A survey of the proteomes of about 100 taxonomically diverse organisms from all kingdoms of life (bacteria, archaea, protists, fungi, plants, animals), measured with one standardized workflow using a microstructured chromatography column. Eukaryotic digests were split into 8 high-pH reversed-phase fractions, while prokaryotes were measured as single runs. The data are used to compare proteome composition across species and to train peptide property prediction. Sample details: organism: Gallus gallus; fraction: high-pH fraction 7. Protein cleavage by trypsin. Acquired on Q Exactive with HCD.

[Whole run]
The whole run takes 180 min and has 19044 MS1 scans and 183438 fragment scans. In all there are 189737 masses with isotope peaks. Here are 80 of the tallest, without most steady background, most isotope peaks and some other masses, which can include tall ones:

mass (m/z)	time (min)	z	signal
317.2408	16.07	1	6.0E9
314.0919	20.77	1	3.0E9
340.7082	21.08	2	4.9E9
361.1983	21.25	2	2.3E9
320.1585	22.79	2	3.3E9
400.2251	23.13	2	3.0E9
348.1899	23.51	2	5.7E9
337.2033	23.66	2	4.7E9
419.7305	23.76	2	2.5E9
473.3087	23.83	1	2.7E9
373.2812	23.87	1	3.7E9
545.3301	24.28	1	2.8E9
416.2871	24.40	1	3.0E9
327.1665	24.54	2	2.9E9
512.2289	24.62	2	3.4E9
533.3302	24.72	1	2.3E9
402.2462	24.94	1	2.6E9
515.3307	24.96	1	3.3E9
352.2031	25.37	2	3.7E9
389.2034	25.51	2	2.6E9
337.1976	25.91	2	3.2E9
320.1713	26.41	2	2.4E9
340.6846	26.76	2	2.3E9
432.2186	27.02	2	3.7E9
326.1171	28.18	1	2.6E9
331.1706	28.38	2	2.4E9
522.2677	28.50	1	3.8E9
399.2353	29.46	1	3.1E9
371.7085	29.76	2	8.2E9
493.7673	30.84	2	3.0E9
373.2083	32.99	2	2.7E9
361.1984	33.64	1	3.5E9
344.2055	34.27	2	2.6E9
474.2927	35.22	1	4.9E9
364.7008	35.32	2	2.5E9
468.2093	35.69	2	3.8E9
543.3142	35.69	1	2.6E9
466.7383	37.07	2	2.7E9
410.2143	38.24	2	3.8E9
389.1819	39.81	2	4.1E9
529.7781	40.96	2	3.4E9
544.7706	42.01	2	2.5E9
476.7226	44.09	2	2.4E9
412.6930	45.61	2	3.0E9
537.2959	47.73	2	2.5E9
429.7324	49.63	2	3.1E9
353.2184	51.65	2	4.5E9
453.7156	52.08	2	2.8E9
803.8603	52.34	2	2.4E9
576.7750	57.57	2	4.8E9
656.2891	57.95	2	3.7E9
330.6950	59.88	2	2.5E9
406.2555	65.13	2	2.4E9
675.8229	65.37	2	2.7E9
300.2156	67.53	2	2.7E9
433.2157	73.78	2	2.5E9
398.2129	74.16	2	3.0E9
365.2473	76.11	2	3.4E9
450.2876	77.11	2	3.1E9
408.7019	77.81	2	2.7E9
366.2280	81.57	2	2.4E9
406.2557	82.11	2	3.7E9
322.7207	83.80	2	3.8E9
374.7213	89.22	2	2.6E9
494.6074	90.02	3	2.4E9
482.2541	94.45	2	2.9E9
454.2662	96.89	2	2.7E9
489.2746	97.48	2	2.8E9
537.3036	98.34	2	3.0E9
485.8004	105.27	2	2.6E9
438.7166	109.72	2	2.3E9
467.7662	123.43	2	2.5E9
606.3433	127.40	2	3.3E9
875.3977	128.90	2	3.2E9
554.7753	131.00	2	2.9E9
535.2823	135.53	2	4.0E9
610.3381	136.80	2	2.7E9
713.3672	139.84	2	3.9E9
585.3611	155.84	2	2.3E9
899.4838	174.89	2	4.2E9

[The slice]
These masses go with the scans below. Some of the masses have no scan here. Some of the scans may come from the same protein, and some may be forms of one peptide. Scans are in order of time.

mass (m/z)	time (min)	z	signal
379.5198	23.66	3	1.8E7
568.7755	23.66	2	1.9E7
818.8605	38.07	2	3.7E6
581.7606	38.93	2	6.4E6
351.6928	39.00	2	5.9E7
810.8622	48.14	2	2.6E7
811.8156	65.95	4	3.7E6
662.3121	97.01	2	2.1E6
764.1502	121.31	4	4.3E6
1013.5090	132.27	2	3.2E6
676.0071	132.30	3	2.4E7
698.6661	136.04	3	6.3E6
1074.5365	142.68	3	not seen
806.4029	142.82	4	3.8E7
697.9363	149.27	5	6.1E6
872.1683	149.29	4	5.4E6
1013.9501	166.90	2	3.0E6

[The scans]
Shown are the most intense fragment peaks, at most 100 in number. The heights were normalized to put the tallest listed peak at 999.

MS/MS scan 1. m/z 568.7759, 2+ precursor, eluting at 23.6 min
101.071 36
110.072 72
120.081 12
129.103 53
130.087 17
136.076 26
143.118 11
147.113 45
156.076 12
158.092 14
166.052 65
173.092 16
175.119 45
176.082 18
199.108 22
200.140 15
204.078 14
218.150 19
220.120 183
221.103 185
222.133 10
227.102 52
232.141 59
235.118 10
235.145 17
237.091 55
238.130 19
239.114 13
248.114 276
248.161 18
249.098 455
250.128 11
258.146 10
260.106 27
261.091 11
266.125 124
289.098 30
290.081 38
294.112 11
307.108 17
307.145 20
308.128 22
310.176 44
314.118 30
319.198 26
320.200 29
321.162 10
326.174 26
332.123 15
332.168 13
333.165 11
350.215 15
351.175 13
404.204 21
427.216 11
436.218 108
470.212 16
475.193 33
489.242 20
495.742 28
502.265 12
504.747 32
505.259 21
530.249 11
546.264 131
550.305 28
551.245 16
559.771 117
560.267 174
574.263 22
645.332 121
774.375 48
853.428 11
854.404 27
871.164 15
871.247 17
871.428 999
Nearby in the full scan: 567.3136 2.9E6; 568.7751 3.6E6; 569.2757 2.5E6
Candidate: QHPEVGGAEGR [near certain]
Protein: PBX homeobox interacting protein 1 (PBXIP1, A0A8V1AI75)
Annotation:
175.119 y1 +R
232.141 y2 +G
489.242 y5 +GAE
546.264 y6 +G
645.332 y7 +V
774.375 y8 +E
871.428 y9 +P
436.218 y9^2+
504.747 y10^2+ +H
266.125 b2 +QH
158.092 y1-NH3
854.404 y9-NH3
427.216 y9-H2O^2+
495.742 y10-H2O^2+
248.114 b2-H2O
249.098 b2-NH3
475.193 b4-NH3
574.263 b5-NH3
101.071 a1
238.130 a2
559.771 prec-H2O^2+
560.267 prec-NH3^2+
199.108 int(PE-CO)
227.102 int(PE)
235.118 int(HP)
326.174 int(PEV)
110.072 immonium H

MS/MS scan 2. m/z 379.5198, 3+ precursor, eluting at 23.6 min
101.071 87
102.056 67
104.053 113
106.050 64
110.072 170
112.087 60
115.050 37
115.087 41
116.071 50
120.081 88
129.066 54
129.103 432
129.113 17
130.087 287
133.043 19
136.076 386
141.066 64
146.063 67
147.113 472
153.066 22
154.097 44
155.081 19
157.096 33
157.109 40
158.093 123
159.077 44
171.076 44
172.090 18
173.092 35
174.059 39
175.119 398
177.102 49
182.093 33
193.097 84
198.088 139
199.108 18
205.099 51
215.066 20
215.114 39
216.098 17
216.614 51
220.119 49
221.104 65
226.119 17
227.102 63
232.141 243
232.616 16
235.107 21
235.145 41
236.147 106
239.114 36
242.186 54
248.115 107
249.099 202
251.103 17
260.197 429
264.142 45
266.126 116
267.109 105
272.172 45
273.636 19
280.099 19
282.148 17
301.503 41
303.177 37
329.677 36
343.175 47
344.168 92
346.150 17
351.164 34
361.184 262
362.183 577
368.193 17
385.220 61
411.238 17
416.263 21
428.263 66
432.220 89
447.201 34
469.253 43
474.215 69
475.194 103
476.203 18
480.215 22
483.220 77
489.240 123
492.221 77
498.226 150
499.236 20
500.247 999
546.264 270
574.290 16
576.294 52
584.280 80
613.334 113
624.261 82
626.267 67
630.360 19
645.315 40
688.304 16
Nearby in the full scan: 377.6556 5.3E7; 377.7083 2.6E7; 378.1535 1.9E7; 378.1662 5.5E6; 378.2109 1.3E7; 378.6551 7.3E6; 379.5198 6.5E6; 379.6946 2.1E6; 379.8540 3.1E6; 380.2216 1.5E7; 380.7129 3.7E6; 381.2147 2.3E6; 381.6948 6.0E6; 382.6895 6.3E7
The same neutral mass as scan 1, at another charge and at about the same time. Recurring here: that scan's b2, y1, y2, y5 and y6.
Candidate: QHPEVGGAEGR [near certain]
Protein: PBX homeobox interacting protein 1 (PBXIP1, A0A8V1AI75)
Annotation:
175.119 y1 +R
232.141 y2 +G
361.184 y3 +E
432.220 y4 +A
216.614 y4^2+
489.240 y5 +G
546.264 y6 +G
273.636 y6^2+
266.126 b2 +QH
182.093 b3^2+ +P
492.221 b4 +E
157.109 y1-H2O
158.093 y1-NH3
215.114 y2-NH3
343.175 y3-H2O
172.090 y3-H2O^2+
248.115 b2-H2O
249.099 b2-NH3
346.150 b3-NH3
474.215 b4-H2O
475.194 b4-NH3
688.304 b7-NH3
344.168 b7-H2O^2+
101.071 a1
102.056 immonium E
110.072 immonium H
112.087 immonium R-NH3
129.113 immonium R

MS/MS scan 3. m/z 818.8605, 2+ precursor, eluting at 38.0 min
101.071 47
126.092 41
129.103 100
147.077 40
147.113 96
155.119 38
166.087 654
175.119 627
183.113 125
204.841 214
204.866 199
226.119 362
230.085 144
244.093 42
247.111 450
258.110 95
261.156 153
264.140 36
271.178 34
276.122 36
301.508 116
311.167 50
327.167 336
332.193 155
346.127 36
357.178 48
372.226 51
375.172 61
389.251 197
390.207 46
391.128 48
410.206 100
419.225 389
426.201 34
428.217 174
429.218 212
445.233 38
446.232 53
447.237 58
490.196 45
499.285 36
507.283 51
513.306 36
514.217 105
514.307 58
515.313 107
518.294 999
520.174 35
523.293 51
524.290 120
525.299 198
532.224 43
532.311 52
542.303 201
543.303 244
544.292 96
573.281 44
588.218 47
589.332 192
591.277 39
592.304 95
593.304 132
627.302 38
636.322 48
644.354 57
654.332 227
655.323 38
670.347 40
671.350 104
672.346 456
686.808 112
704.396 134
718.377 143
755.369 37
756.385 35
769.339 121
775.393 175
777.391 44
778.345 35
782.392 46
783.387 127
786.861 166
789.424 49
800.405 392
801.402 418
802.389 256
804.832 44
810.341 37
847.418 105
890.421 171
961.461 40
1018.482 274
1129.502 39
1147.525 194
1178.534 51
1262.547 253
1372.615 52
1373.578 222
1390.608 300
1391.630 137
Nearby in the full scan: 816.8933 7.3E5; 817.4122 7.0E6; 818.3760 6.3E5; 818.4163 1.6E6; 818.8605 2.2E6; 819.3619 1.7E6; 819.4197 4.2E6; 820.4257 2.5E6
Candidate: VM[+15.9949]QDEGNEEGLSANK [near certain]
Protein: PBX homeobox interacting protein 1 (PBXIP1, A0A8V1AI75)
Annotation:
147.113 y1 +K
261.156 y2 +N
332.193 y3 +A
419.225 y4 +S
532.311 y5 +L
589.332 y6 +G
718.377 y7 +E
847.418 y8 +E
961.461 y9 +N
1018.482 y10 +G
1147.525 y11 +E
1262.547 y12 +D
1390.608 y13 +Q
247.111 b2 +VM[+15.9949]
375.172 b3 +Q
490.196 b4 +D
129.103 y1-H2O
1373.578 y13-NH3
686.808 y13-H2O^2+
183.113 b2-CH4SO
426.201 b4-CH4SO
786.861 prec-CH4SO^2+
810.341 prec-NH3^2+
391.128 int(M[+15.9949]QD)
520.174 int(M[+15.9949]QDE)
101.071 immonium Q

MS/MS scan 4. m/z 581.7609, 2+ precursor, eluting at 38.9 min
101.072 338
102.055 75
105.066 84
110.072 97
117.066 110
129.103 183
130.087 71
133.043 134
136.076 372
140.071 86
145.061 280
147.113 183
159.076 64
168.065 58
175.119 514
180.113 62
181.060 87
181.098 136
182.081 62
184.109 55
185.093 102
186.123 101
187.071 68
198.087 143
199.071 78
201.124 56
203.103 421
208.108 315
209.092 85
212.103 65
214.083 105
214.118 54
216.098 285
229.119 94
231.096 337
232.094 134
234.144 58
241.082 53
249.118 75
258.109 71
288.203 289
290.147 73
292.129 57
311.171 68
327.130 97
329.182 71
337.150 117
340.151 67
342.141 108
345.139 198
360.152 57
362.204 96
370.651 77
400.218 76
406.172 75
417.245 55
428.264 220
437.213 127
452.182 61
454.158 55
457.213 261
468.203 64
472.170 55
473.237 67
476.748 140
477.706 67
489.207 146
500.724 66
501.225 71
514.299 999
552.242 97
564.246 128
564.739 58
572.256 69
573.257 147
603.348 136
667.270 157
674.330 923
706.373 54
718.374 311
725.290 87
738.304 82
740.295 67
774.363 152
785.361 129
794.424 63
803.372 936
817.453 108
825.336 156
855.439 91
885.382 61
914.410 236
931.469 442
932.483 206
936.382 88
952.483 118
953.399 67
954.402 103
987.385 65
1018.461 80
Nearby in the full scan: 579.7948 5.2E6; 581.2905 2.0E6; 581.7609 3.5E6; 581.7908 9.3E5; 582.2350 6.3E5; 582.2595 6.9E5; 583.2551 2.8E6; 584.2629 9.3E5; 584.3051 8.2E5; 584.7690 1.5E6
Candidate: SGSQEC[+57.0215]PELR [near certain]
Protein: Cytochrome P450 family 20 subfamily A member 1 (CYP20A1, A0A8V0ZNJ0)
Annotation:
175.119 y1 +R
288.203 y2 +L
417.245 y3 +E
514.299 y4 +P
674.330 y5 +C[+57.0215]
803.372 y6 +E
1018.461 y8 +SQ
145.061 b2 +SG
232.094 b3 +S
360.152 b4 +Q
400.218 y3-NH3
785.361 y6-H2O
914.410 y7-NH3
457.213 y7-H2O^2+
500.724 y8-H2O^2+
501.225 y8-NH3^2+
214.083 b3-H2O
342.141 b4-H2O
472.170 b5-NH3
117.066 a2
327.130 int(SQE-H2O)
345.139 int(SQE)
101.072 immonium Q
102.055 immonium E
133.043 immonium C(cam)

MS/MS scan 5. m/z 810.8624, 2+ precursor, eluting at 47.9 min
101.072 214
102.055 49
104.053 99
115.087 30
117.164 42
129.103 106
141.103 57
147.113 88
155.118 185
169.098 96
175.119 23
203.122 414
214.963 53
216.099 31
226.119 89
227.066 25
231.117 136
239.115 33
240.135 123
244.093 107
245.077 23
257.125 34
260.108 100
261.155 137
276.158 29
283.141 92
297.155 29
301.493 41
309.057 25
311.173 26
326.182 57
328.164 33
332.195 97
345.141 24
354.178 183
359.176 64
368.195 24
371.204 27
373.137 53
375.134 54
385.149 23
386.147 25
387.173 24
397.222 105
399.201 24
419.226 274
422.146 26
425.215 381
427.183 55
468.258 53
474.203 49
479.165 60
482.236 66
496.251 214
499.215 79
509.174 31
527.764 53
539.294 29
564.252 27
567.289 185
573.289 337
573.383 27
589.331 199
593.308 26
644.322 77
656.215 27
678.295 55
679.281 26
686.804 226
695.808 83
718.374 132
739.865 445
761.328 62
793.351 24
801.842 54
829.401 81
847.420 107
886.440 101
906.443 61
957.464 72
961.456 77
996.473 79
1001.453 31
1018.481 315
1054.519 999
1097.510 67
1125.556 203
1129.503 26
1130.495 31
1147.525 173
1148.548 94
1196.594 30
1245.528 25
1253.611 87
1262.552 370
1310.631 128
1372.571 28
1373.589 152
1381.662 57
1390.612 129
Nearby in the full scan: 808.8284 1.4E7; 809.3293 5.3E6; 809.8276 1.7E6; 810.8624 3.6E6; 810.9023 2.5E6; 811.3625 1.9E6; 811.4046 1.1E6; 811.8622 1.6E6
Compared with scan 3, this peptide measures about 16.00 Da lighter. Recurring here: scan 3's y6, y7, y8, y9, y10, y11, y12 and y13. Moved by the same mass: that scan's b2 to 231.117, b3 to 359.176, b4 to 474.203.
Candidate: VMQDEGNEEGLSANK [near certain]
Protein: PBX homeobox interacting protein 1 (PBXIP1, A0A8V1AI75)
Annotation:
147.113 y1 +K
261.155 y2 +N
332.195 y3 +A
419.226 y4 +S
589.331 y6 +GL
718.374 y7 +E
847.420 y8 +E
961.456 y9 +N
1018.481 y10 +G
1147.525 y11 +E
1262.552 y12 +D
1390.612 y13 +Q
695.808 y13^2+
761.328 y14^2+ +M
231.117 b2 +VM
359.176 b3 +Q
474.203 b4 +D
129.103 y1-H2O
829.401 y8-H2O
1001.453 y10-NH3
1130.495 y11-NH3
1245.528 y12-NH3
1373.589 y13-NH3
686.804 y13-H2O^2+
203.122 a2
373.137 int(QDE)
375.134 int(MQD)
101.072 immonium Q
102.055 immonium E
104.053 immonium M

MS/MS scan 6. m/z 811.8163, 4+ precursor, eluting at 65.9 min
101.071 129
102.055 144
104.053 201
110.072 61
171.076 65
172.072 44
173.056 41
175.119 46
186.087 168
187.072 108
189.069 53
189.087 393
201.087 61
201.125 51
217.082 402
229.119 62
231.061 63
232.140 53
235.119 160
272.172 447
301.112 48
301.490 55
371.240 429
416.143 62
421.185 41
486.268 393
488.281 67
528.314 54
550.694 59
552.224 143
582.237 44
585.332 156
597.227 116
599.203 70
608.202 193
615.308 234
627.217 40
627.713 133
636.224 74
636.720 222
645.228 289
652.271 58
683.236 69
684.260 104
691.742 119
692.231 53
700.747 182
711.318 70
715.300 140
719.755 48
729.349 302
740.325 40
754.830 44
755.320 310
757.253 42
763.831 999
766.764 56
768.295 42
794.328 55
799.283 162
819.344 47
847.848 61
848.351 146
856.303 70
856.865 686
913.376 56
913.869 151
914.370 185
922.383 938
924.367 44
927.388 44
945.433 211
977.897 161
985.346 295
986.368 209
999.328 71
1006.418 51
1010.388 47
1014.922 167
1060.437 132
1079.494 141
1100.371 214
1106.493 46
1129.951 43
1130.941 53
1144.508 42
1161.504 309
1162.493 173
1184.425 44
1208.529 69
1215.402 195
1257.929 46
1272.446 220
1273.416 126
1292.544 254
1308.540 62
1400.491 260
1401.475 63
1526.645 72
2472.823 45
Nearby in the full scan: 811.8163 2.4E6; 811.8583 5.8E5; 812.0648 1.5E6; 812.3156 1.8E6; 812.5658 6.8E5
Candidate: SENEHSDGEDDGQMGEPHMTDSENEDVPR selected as M+1 [near certain]
Protein: Interacts with SUPT6H, CTD assembly factor 1 (IWS1, E1BRQ9)
Annotation:
175.119 y1 +R
272.172 y2 +P
371.240 y3 +V
486.268 y4 +D
615.308 y5 +E
729.349 y6 +N
945.433 y8 +SE
1060.437 y9 +D
1161.504 y10 +T
1292.544 y11 +M
715.300 y12^2+ +H
1526.645 y13 +P
763.831 y13^2+
856.865 y15^2+ +GE
922.383 y16^2+ +M
1014.922 y18^2+ +GQ
1129.951 y20^2+ +DD
217.082 b2 +SE
597.227 b5 +NEH
684.260 b6 +S
799.283 b7 +D
856.303 b8 +G
985.346 b9 +E
1100.371 b10 +D
550.694 b10^2+
1215.402 b11 +D
608.202 b11^2+
1272.446 b12 +G
636.720 b12^2+
1400.491 b13 +Q
700.747 b13^2+
1257.929 b23^2+
421.185 y7-NH3^2+
754.830 y13-H2O^2+
755.320 y13-NH3^2+
819.344 y14-H2O^2+
847.848 y15-H2O^2+
848.351 y15-NH3^2+
913.376 y16-H2O^2+
913.869 y16-NH3^2+
977.897 y17-NH3^2+
1006.418 y18-NH3^2+
599.203 b11-H2O^2+
627.713 b12-H2O^2+
691.742 b13-H2O^2+
692.231 b13-NH3^2+
757.253 b14-H2O^2+
1184.425 b22-H2O^2+
189.087 a2
173.056 int(DG)
186.087 int(GQ)
187.072 int(GE)
189.069 int(MG)
231.061 int(DD)
235.119 int(PH)
301.112 int(DGQ)
416.143 int(DDGQ)
582.237 int(PHMTD)
101.071 immonium Q
102.055 immonium E
104.053 immonium M
110.072 immonium H
914.370 y16-NH3^2+ isotope

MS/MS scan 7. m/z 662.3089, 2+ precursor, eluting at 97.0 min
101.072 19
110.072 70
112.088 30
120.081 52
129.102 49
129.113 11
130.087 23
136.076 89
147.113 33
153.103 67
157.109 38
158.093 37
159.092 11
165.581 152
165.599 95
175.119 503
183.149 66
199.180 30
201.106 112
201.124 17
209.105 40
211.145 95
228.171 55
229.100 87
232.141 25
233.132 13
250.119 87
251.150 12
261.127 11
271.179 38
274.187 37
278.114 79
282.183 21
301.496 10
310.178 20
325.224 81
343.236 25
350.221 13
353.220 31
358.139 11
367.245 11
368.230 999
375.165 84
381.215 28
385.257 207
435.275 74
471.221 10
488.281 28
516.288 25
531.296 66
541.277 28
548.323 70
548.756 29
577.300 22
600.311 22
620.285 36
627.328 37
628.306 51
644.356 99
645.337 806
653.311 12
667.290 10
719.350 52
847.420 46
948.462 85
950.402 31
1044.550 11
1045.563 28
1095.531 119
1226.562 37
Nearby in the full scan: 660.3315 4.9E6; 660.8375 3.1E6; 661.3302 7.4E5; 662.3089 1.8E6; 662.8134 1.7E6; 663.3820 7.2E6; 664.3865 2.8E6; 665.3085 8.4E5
Candidate: PMFTQVC[+57.0215]VEGR [very likely]
Protein: LIM domain-binding protein 1 (LDB1, O42252) (or a close relative)
Annotation:
175.119 y1 +R
232.141 y2 +G
620.285 y5 +C[+57.0215]VE
719.350 y6 +V
847.420 y7 +Q
948.462 y8 +T
1095.531 y9 +F
1226.562 y10 +M
229.100 b2 +PM
157.109 y1-H2O
158.093 y1-NH3
201.106 a2
653.311 prec-H2O^2+
101.072 immonium Q
112.088 immonium R-NH3
120.081 immonium F
129.113 immonium R

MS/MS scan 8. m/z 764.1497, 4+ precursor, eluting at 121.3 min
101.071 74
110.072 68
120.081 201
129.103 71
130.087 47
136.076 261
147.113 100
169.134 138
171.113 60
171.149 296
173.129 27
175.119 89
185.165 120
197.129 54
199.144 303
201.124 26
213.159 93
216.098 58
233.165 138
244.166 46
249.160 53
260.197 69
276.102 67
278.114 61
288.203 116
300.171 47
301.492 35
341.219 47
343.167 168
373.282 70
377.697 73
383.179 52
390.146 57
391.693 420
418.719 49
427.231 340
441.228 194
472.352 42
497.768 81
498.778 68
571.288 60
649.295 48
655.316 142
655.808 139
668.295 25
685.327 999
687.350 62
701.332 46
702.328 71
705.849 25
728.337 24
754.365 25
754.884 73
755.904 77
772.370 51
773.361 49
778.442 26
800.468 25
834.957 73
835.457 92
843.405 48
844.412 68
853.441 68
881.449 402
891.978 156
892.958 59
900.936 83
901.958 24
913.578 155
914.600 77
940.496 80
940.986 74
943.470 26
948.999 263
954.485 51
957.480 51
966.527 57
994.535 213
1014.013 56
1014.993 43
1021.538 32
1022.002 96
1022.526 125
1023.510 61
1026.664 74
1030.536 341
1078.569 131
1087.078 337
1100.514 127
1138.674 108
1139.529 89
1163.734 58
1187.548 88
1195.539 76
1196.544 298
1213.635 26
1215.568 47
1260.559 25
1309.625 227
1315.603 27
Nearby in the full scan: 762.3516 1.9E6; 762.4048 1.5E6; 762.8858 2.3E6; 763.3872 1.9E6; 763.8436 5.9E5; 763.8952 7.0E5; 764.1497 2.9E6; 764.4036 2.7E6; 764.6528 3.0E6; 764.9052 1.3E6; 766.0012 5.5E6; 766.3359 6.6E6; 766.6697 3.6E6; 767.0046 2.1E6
Candidate: TSRPENPVIYNNNEDFHIGQAK[+57.0215]VILK [likely]
Protein: Transketolase (TKT, F1P1A5), if the peptide is right
Annotation:
147.113 y1 +K
260.197 y2 +L
373.282 y3 +I
472.352 y4 +V
913.578 y8
1026.664 y9 +I
1163.734 y10 +H
834.957 y14^2+
891.978 y15^2+ +N
948.999 y16^2+ +N
1030.536 y17^2+ +Y
687.350 y17^3+
1087.078 y18^2+ +I
571.288 b5
685.327 b6 +N
343.167 b6^2+
391.693 b7^2+ +P
881.449 b8 +V
441.228 b8^2+
994.535 b9 +I
497.768 b9^2+
129.103 y1-H2O
130.087 y1-NH3
940.496 y16-NH3^2+
1021.538 y17-H2O^2+
1078.569 y18-NH3^2+
668.295 b6-NH3
383.179 b7-NH3^2+
169.134 int(PV-CO)
171.113 int(IG)
185.165 int(VI-CO)
197.129 int(PV)
213.159 int(VI)
278.114 int(YN)
101.071 immonium Q
110.072 immonium H
120.081 immonium F
136.076 immonium Y
835.457 y14^2+ isotope

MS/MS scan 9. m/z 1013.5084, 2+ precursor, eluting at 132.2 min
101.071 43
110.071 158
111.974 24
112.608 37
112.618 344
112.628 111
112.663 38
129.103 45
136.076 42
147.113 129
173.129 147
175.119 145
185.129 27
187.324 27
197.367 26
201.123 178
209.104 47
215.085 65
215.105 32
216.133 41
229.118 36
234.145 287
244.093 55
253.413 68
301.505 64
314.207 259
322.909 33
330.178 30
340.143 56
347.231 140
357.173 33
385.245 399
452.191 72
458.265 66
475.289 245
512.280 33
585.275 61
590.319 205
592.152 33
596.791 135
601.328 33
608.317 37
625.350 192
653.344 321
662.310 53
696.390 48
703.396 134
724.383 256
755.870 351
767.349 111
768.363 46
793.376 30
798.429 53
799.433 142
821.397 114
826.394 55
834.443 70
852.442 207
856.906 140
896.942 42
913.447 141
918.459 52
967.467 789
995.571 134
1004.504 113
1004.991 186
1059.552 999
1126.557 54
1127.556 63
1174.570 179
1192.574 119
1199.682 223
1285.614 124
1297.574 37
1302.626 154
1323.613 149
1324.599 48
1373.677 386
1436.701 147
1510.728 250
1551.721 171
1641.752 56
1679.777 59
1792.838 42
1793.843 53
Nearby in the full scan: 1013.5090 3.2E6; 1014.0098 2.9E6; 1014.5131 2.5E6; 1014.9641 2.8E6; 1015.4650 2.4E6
Candidate: SILAMHAQDPQMLDQLSK [near certain]
Protein: LIM domain-binding protein 1 (LDB1, O42252) (or a close relative)
Annotation:
147.113 y1 +K
234.145 y2 +S
347.231 y3 +L
475.289 y4 +Q
590.319 y5 +D
703.396 y6 +L
834.443 y7 +M
1059.552 y9 +PQ
1174.570 y10 +D
1302.626 y11 +Q
1373.677 y12 +A
1510.728 y13 +H
755.870 y13^2+
1641.752 y14 +M
821.397 y14^2+
856.906 y15^2+ +A
913.447 y16^2+ +L
201.123 b2 +SI
314.207 b3 +L
385.245 b4 +A
653.344 b6 +MH
724.383 b7 +A
852.442 b8 +Q
967.467 b9 +D
1192.574 b11 +PQ
596.791 b11^2+
1323.613 b12 +M
662.310 b12^2+
1436.701 b13 +L
1551.721 b14 +D
1679.777 b15 +Q
1792.838 b16 +L
896.942 b16^2+
129.103 y1-H2O
216.133 y2-H2O
458.265 y4-NH3
1285.614 y11-NH3
767.349 b14-H2O^2+
173.129 a2
625.350 a6
696.390 a7
1004.504 prec-H2O^2+
1004.991 prec-NH3^2+
185.129 int(LA)
209.104 int(HA)
229.118 int(LD)
244.093 int(QD)
340.143 int(AMH)
452.191 int(HAQD)
101.071 immonium Q
110.071 immonium H
1793.843 b16 isotope

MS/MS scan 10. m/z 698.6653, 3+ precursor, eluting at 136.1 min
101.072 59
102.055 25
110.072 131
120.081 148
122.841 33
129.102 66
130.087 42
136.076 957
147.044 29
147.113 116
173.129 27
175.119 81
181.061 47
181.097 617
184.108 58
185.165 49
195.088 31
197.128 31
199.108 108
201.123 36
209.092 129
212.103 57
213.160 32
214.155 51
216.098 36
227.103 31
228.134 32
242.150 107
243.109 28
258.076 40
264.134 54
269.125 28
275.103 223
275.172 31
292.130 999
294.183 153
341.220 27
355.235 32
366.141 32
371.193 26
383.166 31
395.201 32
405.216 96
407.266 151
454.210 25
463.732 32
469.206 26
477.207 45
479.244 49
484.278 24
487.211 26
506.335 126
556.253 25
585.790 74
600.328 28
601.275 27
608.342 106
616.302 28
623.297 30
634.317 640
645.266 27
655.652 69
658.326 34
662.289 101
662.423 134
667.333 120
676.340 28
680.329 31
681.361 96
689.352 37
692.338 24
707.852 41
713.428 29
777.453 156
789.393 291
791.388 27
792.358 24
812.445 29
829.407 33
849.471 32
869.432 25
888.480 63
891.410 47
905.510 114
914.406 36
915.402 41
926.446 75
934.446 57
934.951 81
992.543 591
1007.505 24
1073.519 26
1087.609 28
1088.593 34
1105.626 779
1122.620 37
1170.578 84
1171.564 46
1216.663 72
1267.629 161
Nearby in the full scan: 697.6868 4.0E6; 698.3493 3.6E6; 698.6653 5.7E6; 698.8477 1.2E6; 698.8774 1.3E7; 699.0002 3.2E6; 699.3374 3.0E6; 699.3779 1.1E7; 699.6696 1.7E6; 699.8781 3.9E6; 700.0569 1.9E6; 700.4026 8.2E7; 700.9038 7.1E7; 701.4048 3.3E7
Candidate: EPPNGNAFPPFHPGTMLDR [near certain]
Protein: LIM domain-binding protein 1 (LDB1, O42252)
Annotation:
175.119 y1 +R
692.338 y6
789.393 y7 +P
395.201 y7^2+
926.446 y8 +H
463.732 y8^2+
1073.519 y9 +F
1170.578 y10 +P
585.790 y10^2+
1267.629 y11 +P
634.317 y11^2+
707.852 y12^2+ +F
934.446 y17^2+
655.652 y18^3+ +P
227.103 b2 +EP
791.388 y14-H2O^2+
209.092 b2-H2O
477.207 b5-H2O
662.289 b7-H2O
102.055 a1
199.108 a2
243.109 int(GNA)
269.125 int(PNG)
383.166 int(PNGN)
479.244 int(PPFH)
601.275 int(PNGNAF)
110.072 immonium H
120.081 immonium F
934.951 y17^2+ isotope
Probable co-eluting peptide: YQLSQDGVVLFK (2+), giving y1 147.113, b2 292.130, y2 294.183, b3 405.216, y3 407.266, y4 506.335, y6 662.423, y7 777.453, b7 792.358, y8 905.510, y9 992.543, y10 1105.626

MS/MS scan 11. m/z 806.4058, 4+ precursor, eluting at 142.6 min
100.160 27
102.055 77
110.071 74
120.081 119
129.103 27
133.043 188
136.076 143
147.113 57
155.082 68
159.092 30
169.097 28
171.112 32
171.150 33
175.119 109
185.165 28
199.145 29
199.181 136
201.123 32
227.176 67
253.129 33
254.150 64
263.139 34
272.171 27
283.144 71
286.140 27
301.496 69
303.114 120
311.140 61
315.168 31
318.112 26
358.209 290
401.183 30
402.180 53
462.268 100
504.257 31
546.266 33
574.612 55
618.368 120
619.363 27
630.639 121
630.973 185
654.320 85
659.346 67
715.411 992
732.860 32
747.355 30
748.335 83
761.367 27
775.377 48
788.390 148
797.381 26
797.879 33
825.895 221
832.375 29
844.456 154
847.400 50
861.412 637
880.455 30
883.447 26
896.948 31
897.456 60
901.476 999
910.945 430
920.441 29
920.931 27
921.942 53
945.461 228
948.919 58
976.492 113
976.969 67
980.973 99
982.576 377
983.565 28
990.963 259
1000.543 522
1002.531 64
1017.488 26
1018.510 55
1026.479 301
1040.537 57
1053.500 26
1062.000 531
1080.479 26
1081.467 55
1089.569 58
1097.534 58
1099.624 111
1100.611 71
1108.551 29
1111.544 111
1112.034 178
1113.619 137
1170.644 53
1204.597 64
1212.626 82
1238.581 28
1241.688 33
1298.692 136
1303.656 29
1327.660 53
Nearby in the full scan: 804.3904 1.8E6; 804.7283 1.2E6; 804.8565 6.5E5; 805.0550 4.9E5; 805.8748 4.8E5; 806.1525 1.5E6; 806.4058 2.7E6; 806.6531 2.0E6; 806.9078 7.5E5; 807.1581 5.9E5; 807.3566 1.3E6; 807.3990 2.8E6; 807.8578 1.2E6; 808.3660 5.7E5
Candidate: IITVEDHYHEGGIGEAVC[+57.0215]AAVVGEPGVTVSR selected as M+1 [near certain]
Protein: Transketolase (TKT, F1P1A5)
Annotation:
175.119 y1 +R
462.268 y4 +TVS
715.411 y7 +PGV
358.209 y7^2+
844.456 y8 +E
901.476 y9 +G
1000.543 y10 +V
1170.644 y12 +AV
1241.688 y13 +A
227.176 b2 +II
1108.551 b9
732.860 b13^2+
761.367 b14^2+ +G
825.895 b15^2+ +E
861.412 b16^2+ +A
574.612 b16^3+
910.945 b17^2+ +V
990.963 b18^2+ +C[+57.0215]
1026.479 b19^2+ +A
1062.000 b20^2+ +A
199.181 a2
155.082 int(PG)
171.112 int(GI)
171.150 int(VV-CO)
199.145 int(VV)
201.123 int(TV)
254.150 int(PGV)
286.140 int(VGE)
303.114 int(C[+57.0215]AA)
402.180 int(AVC[+57.0215]A)
102.055 immonium E
110.071 immonium H
133.043 immonium C(cam)
136.076 immonium Y

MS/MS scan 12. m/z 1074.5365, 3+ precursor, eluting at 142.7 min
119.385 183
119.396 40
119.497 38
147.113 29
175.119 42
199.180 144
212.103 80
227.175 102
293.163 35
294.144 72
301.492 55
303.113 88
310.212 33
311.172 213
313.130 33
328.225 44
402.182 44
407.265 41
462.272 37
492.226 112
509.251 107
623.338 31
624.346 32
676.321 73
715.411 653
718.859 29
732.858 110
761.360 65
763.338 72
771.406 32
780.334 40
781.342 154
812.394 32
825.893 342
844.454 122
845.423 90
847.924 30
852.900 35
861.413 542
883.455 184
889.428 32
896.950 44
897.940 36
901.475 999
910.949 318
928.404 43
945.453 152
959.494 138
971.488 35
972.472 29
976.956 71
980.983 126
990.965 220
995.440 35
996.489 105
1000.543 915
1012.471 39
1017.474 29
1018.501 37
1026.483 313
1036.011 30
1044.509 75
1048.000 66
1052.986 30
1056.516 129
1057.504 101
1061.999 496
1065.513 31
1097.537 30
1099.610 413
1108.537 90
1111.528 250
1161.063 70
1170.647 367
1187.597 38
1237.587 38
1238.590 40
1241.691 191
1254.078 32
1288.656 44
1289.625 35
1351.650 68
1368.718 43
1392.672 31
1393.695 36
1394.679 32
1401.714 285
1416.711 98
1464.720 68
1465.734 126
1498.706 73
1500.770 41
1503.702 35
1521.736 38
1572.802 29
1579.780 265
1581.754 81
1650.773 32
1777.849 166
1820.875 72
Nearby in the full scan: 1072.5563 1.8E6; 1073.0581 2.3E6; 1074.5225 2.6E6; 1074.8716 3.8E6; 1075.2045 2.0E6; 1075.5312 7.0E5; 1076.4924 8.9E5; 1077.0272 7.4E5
Candidate: IITVEDHYHEGGIGEAVC[+57.0215]AAVVGEPGVTVSR [near certain]
Protein: Transketolase (TKT, F1P1A5)
Annotation:
175.119 y1 +R
462.272 y4 +TVS
715.411 y7 +PGV
844.454 y8 +E
901.475 y9 +G
1000.543 y10 +V
1099.610 y11 +V
1170.647 y12 +A
1241.691 y13 +A
1401.714 y14 +C[+57.0215]
1500.770 y15 +V
227.175 b2 +II
328.225 b3 +T
971.488 b8
1108.537 b9 +H
1237.587 b10 +E
1351.650 b12 +GG
676.321 b12^2+
1464.720 b13 +I
732.858 b13^2+
1521.736 b14 +G
761.360 b14^2+
1650.773 b15 +E
825.893 b15^2+
861.413 b16^2+ +A
1820.875 b17 +V
910.949 b17^2+
990.965 b18^2+ +C[+57.0215]
1026.483 b19^2+ +A
1061.999 b20^2+ +A
1111.528 b21^2+ +V
1161.063 b22^2+ +V
1254.078 b24^2+ +GE
883.455 y9-H2O
310.212 b3-H2O
1503.702 b14-H2O
1017.474 b19-H2O^2+
1052.986 b20-H2O^2+
199.180 a2
303.113 int(C[+57.0215]AA)
402.182 int(AVC[+57.0215]A)
1238.590 b10 isotope

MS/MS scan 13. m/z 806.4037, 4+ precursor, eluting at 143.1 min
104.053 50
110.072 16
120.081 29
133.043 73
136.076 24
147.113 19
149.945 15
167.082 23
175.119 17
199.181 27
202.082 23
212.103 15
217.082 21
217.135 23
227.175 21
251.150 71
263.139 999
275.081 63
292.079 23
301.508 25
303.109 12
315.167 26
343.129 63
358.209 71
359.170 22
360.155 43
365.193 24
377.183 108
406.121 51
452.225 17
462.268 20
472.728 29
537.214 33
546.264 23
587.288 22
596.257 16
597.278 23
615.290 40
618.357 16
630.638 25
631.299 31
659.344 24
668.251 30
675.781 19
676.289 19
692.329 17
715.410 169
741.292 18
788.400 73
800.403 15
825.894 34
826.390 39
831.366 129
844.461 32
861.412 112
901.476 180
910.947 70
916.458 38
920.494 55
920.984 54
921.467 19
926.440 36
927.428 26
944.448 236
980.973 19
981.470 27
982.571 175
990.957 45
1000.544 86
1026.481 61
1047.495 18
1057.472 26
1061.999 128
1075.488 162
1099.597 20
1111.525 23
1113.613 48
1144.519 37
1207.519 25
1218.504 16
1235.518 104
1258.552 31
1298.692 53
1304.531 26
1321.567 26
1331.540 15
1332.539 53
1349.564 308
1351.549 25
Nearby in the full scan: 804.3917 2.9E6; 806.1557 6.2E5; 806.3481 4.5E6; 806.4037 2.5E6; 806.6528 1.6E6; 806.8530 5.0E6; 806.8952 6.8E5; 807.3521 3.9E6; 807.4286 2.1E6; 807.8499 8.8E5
Candidate: IITVEDHYHEGGIGEAVC[+57.0215]AAVVGEPGVTVSR selected as M+1 [very likely]
Protein: Transketolase (TKT, F1P1A5)
Annotation:
175.119 y1 +R
462.268 y4 +TVS
618.357 y6 +GV
715.410 y7 +P
358.209 y7^2+
844.461 y8 +E
901.476 y9 +G
1000.544 y10 +V
227.175 b2 +II
825.894 b15^2+
861.412 b16^2+ +A
910.947 b17^2+ +V
990.957 b18^2+ +C[+57.0215]
1026.481 b19^2+ +A
1061.999 b20^2+ +A
1111.525 b21^2+ +V
199.181 a2
110.072 immonium H
133.043 immonium C(cam)
136.076 immonium Y
826.390 b15^2+ isotope

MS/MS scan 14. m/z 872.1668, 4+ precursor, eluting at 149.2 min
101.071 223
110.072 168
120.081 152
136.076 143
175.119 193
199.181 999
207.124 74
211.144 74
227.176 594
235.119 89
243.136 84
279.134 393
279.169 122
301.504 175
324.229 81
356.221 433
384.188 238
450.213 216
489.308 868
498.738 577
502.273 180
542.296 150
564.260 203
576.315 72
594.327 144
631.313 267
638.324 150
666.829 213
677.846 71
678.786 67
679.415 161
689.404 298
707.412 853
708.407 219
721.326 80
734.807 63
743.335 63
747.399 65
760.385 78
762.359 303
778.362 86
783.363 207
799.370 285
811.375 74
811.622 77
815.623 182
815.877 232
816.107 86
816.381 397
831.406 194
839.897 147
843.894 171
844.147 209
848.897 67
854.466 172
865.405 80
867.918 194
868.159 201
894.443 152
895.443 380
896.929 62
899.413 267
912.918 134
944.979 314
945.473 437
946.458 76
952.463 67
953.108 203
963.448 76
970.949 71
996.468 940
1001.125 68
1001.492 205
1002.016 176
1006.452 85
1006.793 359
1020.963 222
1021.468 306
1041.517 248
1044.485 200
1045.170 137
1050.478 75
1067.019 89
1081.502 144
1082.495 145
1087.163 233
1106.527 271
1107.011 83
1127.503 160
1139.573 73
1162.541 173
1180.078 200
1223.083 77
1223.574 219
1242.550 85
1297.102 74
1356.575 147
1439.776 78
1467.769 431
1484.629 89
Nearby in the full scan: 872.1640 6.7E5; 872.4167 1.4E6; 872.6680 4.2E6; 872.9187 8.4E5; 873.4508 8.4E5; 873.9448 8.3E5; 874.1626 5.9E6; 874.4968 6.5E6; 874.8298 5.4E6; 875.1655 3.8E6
Candidate: IIELC[+57.0215]HQFPHGITDQVIQNDMPHMEAQQR [near certain]
Protein: DNA-directed RNA polymerase III subunit RPC6 (POLR3F, A0A8V0Z8C8)
Annotation:
175.119 y1 +R
502.273 y4 +AQQ
631.313 y5 +E
762.359 y6 +M
899.413 y7 +H
450.213 y7^2+
996.468 y8 +P
498.738 y8^2+
1127.503 y9 +M
564.260 y9^2+
1242.550 y10 +D
1356.575 y11 +N
678.786 y11^2+
1484.629 y12 +Q
799.370 y13^2+ +I
848.897 y14^2+ +V
912.918 y15^2+ +Q
1020.963 y17^2+ +TD
783.363 y20^3+ +HGI
1223.083 y21^2+ +P
953.108 y24^3+ +HQF
1006.452 y25^3+ +C[+57.0215]
1087.163 y27^3+ +EL
815.623 y27^4+
843.894 y28^4+ +I
227.176 b2 +II
356.221 b3 +E
894.443 b7
1041.517 b8 +F
638.324 b10^2+ +PH
666.829 b11^2+ +G
831.406 b14^2+ +ITD
895.443 b15^2+ +Q
944.979 b16^2+ +V
1180.078 b20^2+
952.463 b24^3+
839.897 y14-H2O^2+
199.181 a2
867.918 prec-NH3^4+
207.124 int(PH-CO)
235.119 int(PH)
243.136 int(IE)
101.071 immonium Q
110.072 immonium H
120.081 immonium F
815.877 y27^4+ isotope
844.147 y28^4+ isotope
945.473 b16^2+ isotope
1021.468 y17^2+ isotope
1223.574 y21^2+ isotope

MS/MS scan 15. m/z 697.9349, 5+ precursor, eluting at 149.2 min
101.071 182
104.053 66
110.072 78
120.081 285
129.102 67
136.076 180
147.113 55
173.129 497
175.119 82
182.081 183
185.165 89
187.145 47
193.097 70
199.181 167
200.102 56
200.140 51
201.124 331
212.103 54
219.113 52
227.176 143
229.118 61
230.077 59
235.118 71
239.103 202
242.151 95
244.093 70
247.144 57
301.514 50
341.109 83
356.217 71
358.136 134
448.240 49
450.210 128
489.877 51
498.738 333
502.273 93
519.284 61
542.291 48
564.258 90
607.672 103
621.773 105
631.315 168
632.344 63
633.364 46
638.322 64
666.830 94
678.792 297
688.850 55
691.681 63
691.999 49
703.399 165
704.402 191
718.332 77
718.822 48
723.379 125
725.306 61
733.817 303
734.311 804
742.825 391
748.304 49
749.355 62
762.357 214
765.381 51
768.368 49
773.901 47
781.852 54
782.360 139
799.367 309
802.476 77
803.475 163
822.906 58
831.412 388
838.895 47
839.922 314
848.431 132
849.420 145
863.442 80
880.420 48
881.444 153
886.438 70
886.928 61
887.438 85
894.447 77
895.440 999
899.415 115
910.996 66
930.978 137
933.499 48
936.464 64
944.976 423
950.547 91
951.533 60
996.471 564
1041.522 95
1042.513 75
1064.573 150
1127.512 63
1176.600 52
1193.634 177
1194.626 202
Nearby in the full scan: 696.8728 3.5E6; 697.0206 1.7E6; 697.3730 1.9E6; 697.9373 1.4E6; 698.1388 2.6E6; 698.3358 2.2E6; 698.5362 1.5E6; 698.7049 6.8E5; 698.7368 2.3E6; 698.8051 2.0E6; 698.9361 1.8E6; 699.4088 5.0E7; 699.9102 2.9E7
The same neutral mass as scan 14, at another charge and at about the same time. Recurring here: that scan's y7, y7^2+, y8, y8^2+, y9, y9^2+, y11^2+ and y13^2+.
Candidate: IIELC[+57.0215]HQFPHGITDQVIQNDMPHMEAQQR [near certain]
Protein: DNA-directed RNA polymerase III subunit RPC6 (POLR3F, A0A8V0Z8C8)
Annotation:
175.119 y1 +R
502.273 y4 +AQQ
631.315 y5 +E
762.357 y6 +M
899.415 y7 +H
450.210 y7^2+
996.471 y8 +P
498.738 y8^2+
1127.512 y9 +M
564.258 y9^2+
621.773 y10^2+ +D
678.792 y11^2+ +N
742.825 y12^2+ +Q
799.367 y13^2+ +I
227.176 b2 +II
356.217 b3 +E
894.447 b7
1041.522 b8 +F
638.322 b10^2+ +PH
666.830 b11^2+ +G
723.379 b12^2+ +I
773.901 b13^2+ +T
831.412 b14^2+ +D
895.440 b15^2+ +Q
944.976 b16^2+ +V
733.817 y12-H2O^2+
734.311 y12-NH3^2+
765.381 b13-NH3^2+
822.906 b14-NH3^2+
886.438 b15-H2O^2+
886.928 b15-NH3^2+
936.464 b16-NH3^2+
199.181 a2
200.102 int(AQ)
230.077 int(ND)
235.118 int(PH)
242.151 int(IQ)
244.093 int(DQ)
358.136 int(QND)
101.071 immonium Q
104.053 immonium M
110.072 immonium H
120.081 immonium F

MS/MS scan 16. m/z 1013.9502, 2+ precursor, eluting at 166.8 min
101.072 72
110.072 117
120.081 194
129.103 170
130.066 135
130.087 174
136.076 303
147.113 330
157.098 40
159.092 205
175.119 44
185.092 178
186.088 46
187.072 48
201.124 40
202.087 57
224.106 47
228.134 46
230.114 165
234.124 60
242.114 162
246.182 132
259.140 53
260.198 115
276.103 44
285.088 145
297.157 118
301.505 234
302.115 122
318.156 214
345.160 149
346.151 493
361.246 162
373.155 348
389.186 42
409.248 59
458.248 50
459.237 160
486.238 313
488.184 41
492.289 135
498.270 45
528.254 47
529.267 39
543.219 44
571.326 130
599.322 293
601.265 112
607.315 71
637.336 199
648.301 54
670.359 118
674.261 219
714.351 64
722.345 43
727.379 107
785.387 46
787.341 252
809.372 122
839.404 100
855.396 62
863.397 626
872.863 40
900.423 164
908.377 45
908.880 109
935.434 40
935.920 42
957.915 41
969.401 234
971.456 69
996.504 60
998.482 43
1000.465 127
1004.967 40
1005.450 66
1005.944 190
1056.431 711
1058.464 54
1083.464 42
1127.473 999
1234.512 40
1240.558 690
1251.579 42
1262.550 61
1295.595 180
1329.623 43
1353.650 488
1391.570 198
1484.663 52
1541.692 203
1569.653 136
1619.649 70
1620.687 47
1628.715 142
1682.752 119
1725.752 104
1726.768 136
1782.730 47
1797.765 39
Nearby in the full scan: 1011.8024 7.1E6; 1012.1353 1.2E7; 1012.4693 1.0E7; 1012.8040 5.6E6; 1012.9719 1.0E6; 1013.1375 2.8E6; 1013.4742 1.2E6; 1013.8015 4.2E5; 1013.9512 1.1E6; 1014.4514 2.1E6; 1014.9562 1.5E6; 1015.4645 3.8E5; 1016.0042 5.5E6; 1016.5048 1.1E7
Candidate: WDPSGMLLASC[+57.0215]SDDMTLK [near certain]
Protein: F-box-like/WD repeat-containing protein TBL1X (Tbl1x, Q9QXE7, Mus musculus) (or a close relative)
Annotation:
147.113 y1 +K
260.198 y2 +L
361.246 y3 +T
492.289 y4 +M
607.315 y5 +D
722.345 y6 +D
809.372 y7 +S
969.401 y8 +C[+57.0215]
1056.431 y9 +S
1127.473 y10 +A
1240.558 y11 +L
1353.650 y12 +L
1484.663 y13 +M
1541.692 y14 +G
1628.715 y15 +S
1725.752 y16 +P
863.397 y16^2+
302.115 b2 +WD
543.219 b5 +PSG
674.261 b6 +M
787.341 b7 +L
900.423 b8 +L
971.456 b9 +A
129.103 y1-H2O
130.087 y1-NH3
1005.450 prec-NH3^2+
157.098 int(PS-CO)
185.092 int(PS)
242.114 int(PSG)
276.103 int(SGM)
373.155 int(PSGM)
389.186 int(SGML)
486.238 int(PSGML)
599.322 int(PSGMLL)
159.092 immonium W
1726.768 y16 isotope

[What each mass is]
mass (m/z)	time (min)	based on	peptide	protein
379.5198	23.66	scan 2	QHPEVGGAEGR	PBXIP1
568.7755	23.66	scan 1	QHPEVGGAEGR	PBXIP1
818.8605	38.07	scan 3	VM[+15.9949]QDEGNEEGLSANK	PBXIP1
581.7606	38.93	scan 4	SGSQEC[+57.0215]PELR	CYP20A1
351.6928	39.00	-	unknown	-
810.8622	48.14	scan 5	VMQDEGNEEGLSANK	PBXIP1
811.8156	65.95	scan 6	SENEHSDGEDDGQMGEPHMTDSENEDVPR selected as M+1	IWS1
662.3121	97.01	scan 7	PMFTQVC[+57.0215]VEGR	LDB1 (or a close relative)
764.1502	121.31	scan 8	TSRPENPVIYNNNEDFHIGQAK[+57.0215]VILK (uncertain)	TKT, if the peptide is right
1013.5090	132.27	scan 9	SILAMHAQDPQMLDQLSK	LDB1 (or a close relative)
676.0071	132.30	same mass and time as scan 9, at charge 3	SILAMHAQDPQMLDQLSK	LDB1 (or a close relative)
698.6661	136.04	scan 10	EPPNGNAFPPFHPGTMLDR	LDB1
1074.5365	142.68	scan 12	IITVEDHYHEGGIGEAVC[+57.0215]AAVVGEPGVTVSR	TKT
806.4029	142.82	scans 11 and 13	IITVEDHYHEGGIGEAVC[+57.0215]AAVVGEPGVTVSR selected as M+1	TKT
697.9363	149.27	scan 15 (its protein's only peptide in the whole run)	IIELC[+57.0215]HQFPHGITDQVIQNDMPHMEAQQR	POLR3F (rests on one peptide)
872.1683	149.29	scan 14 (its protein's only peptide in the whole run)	IIELC[+57.0215]HQFPHGITDQVIQNDMPHMEAQQR	POLR3F (rests on one peptide)
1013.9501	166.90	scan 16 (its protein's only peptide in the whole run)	WDPSGMLLASC[+57.0215]SDDMTLK	Tbl1x (or a close relative) (rests on one peptide)

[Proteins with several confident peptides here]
- Scans 1, 2, 3 and 5: 2 peptides of PBX homeobox interacting protein 1 (PBXIP1, A0A8V1AI75). These scans cover residues 68-78 and 161-175 of its 656 residues.
- Scans 7, 9 and 10: 3 peptides of LIM domain-binding protein 1 (LDB1, O42252). These scans cover residues 22-40, 171-181 and 211-228 of its 411 residues. 2 of the peptides could also come from a close relative.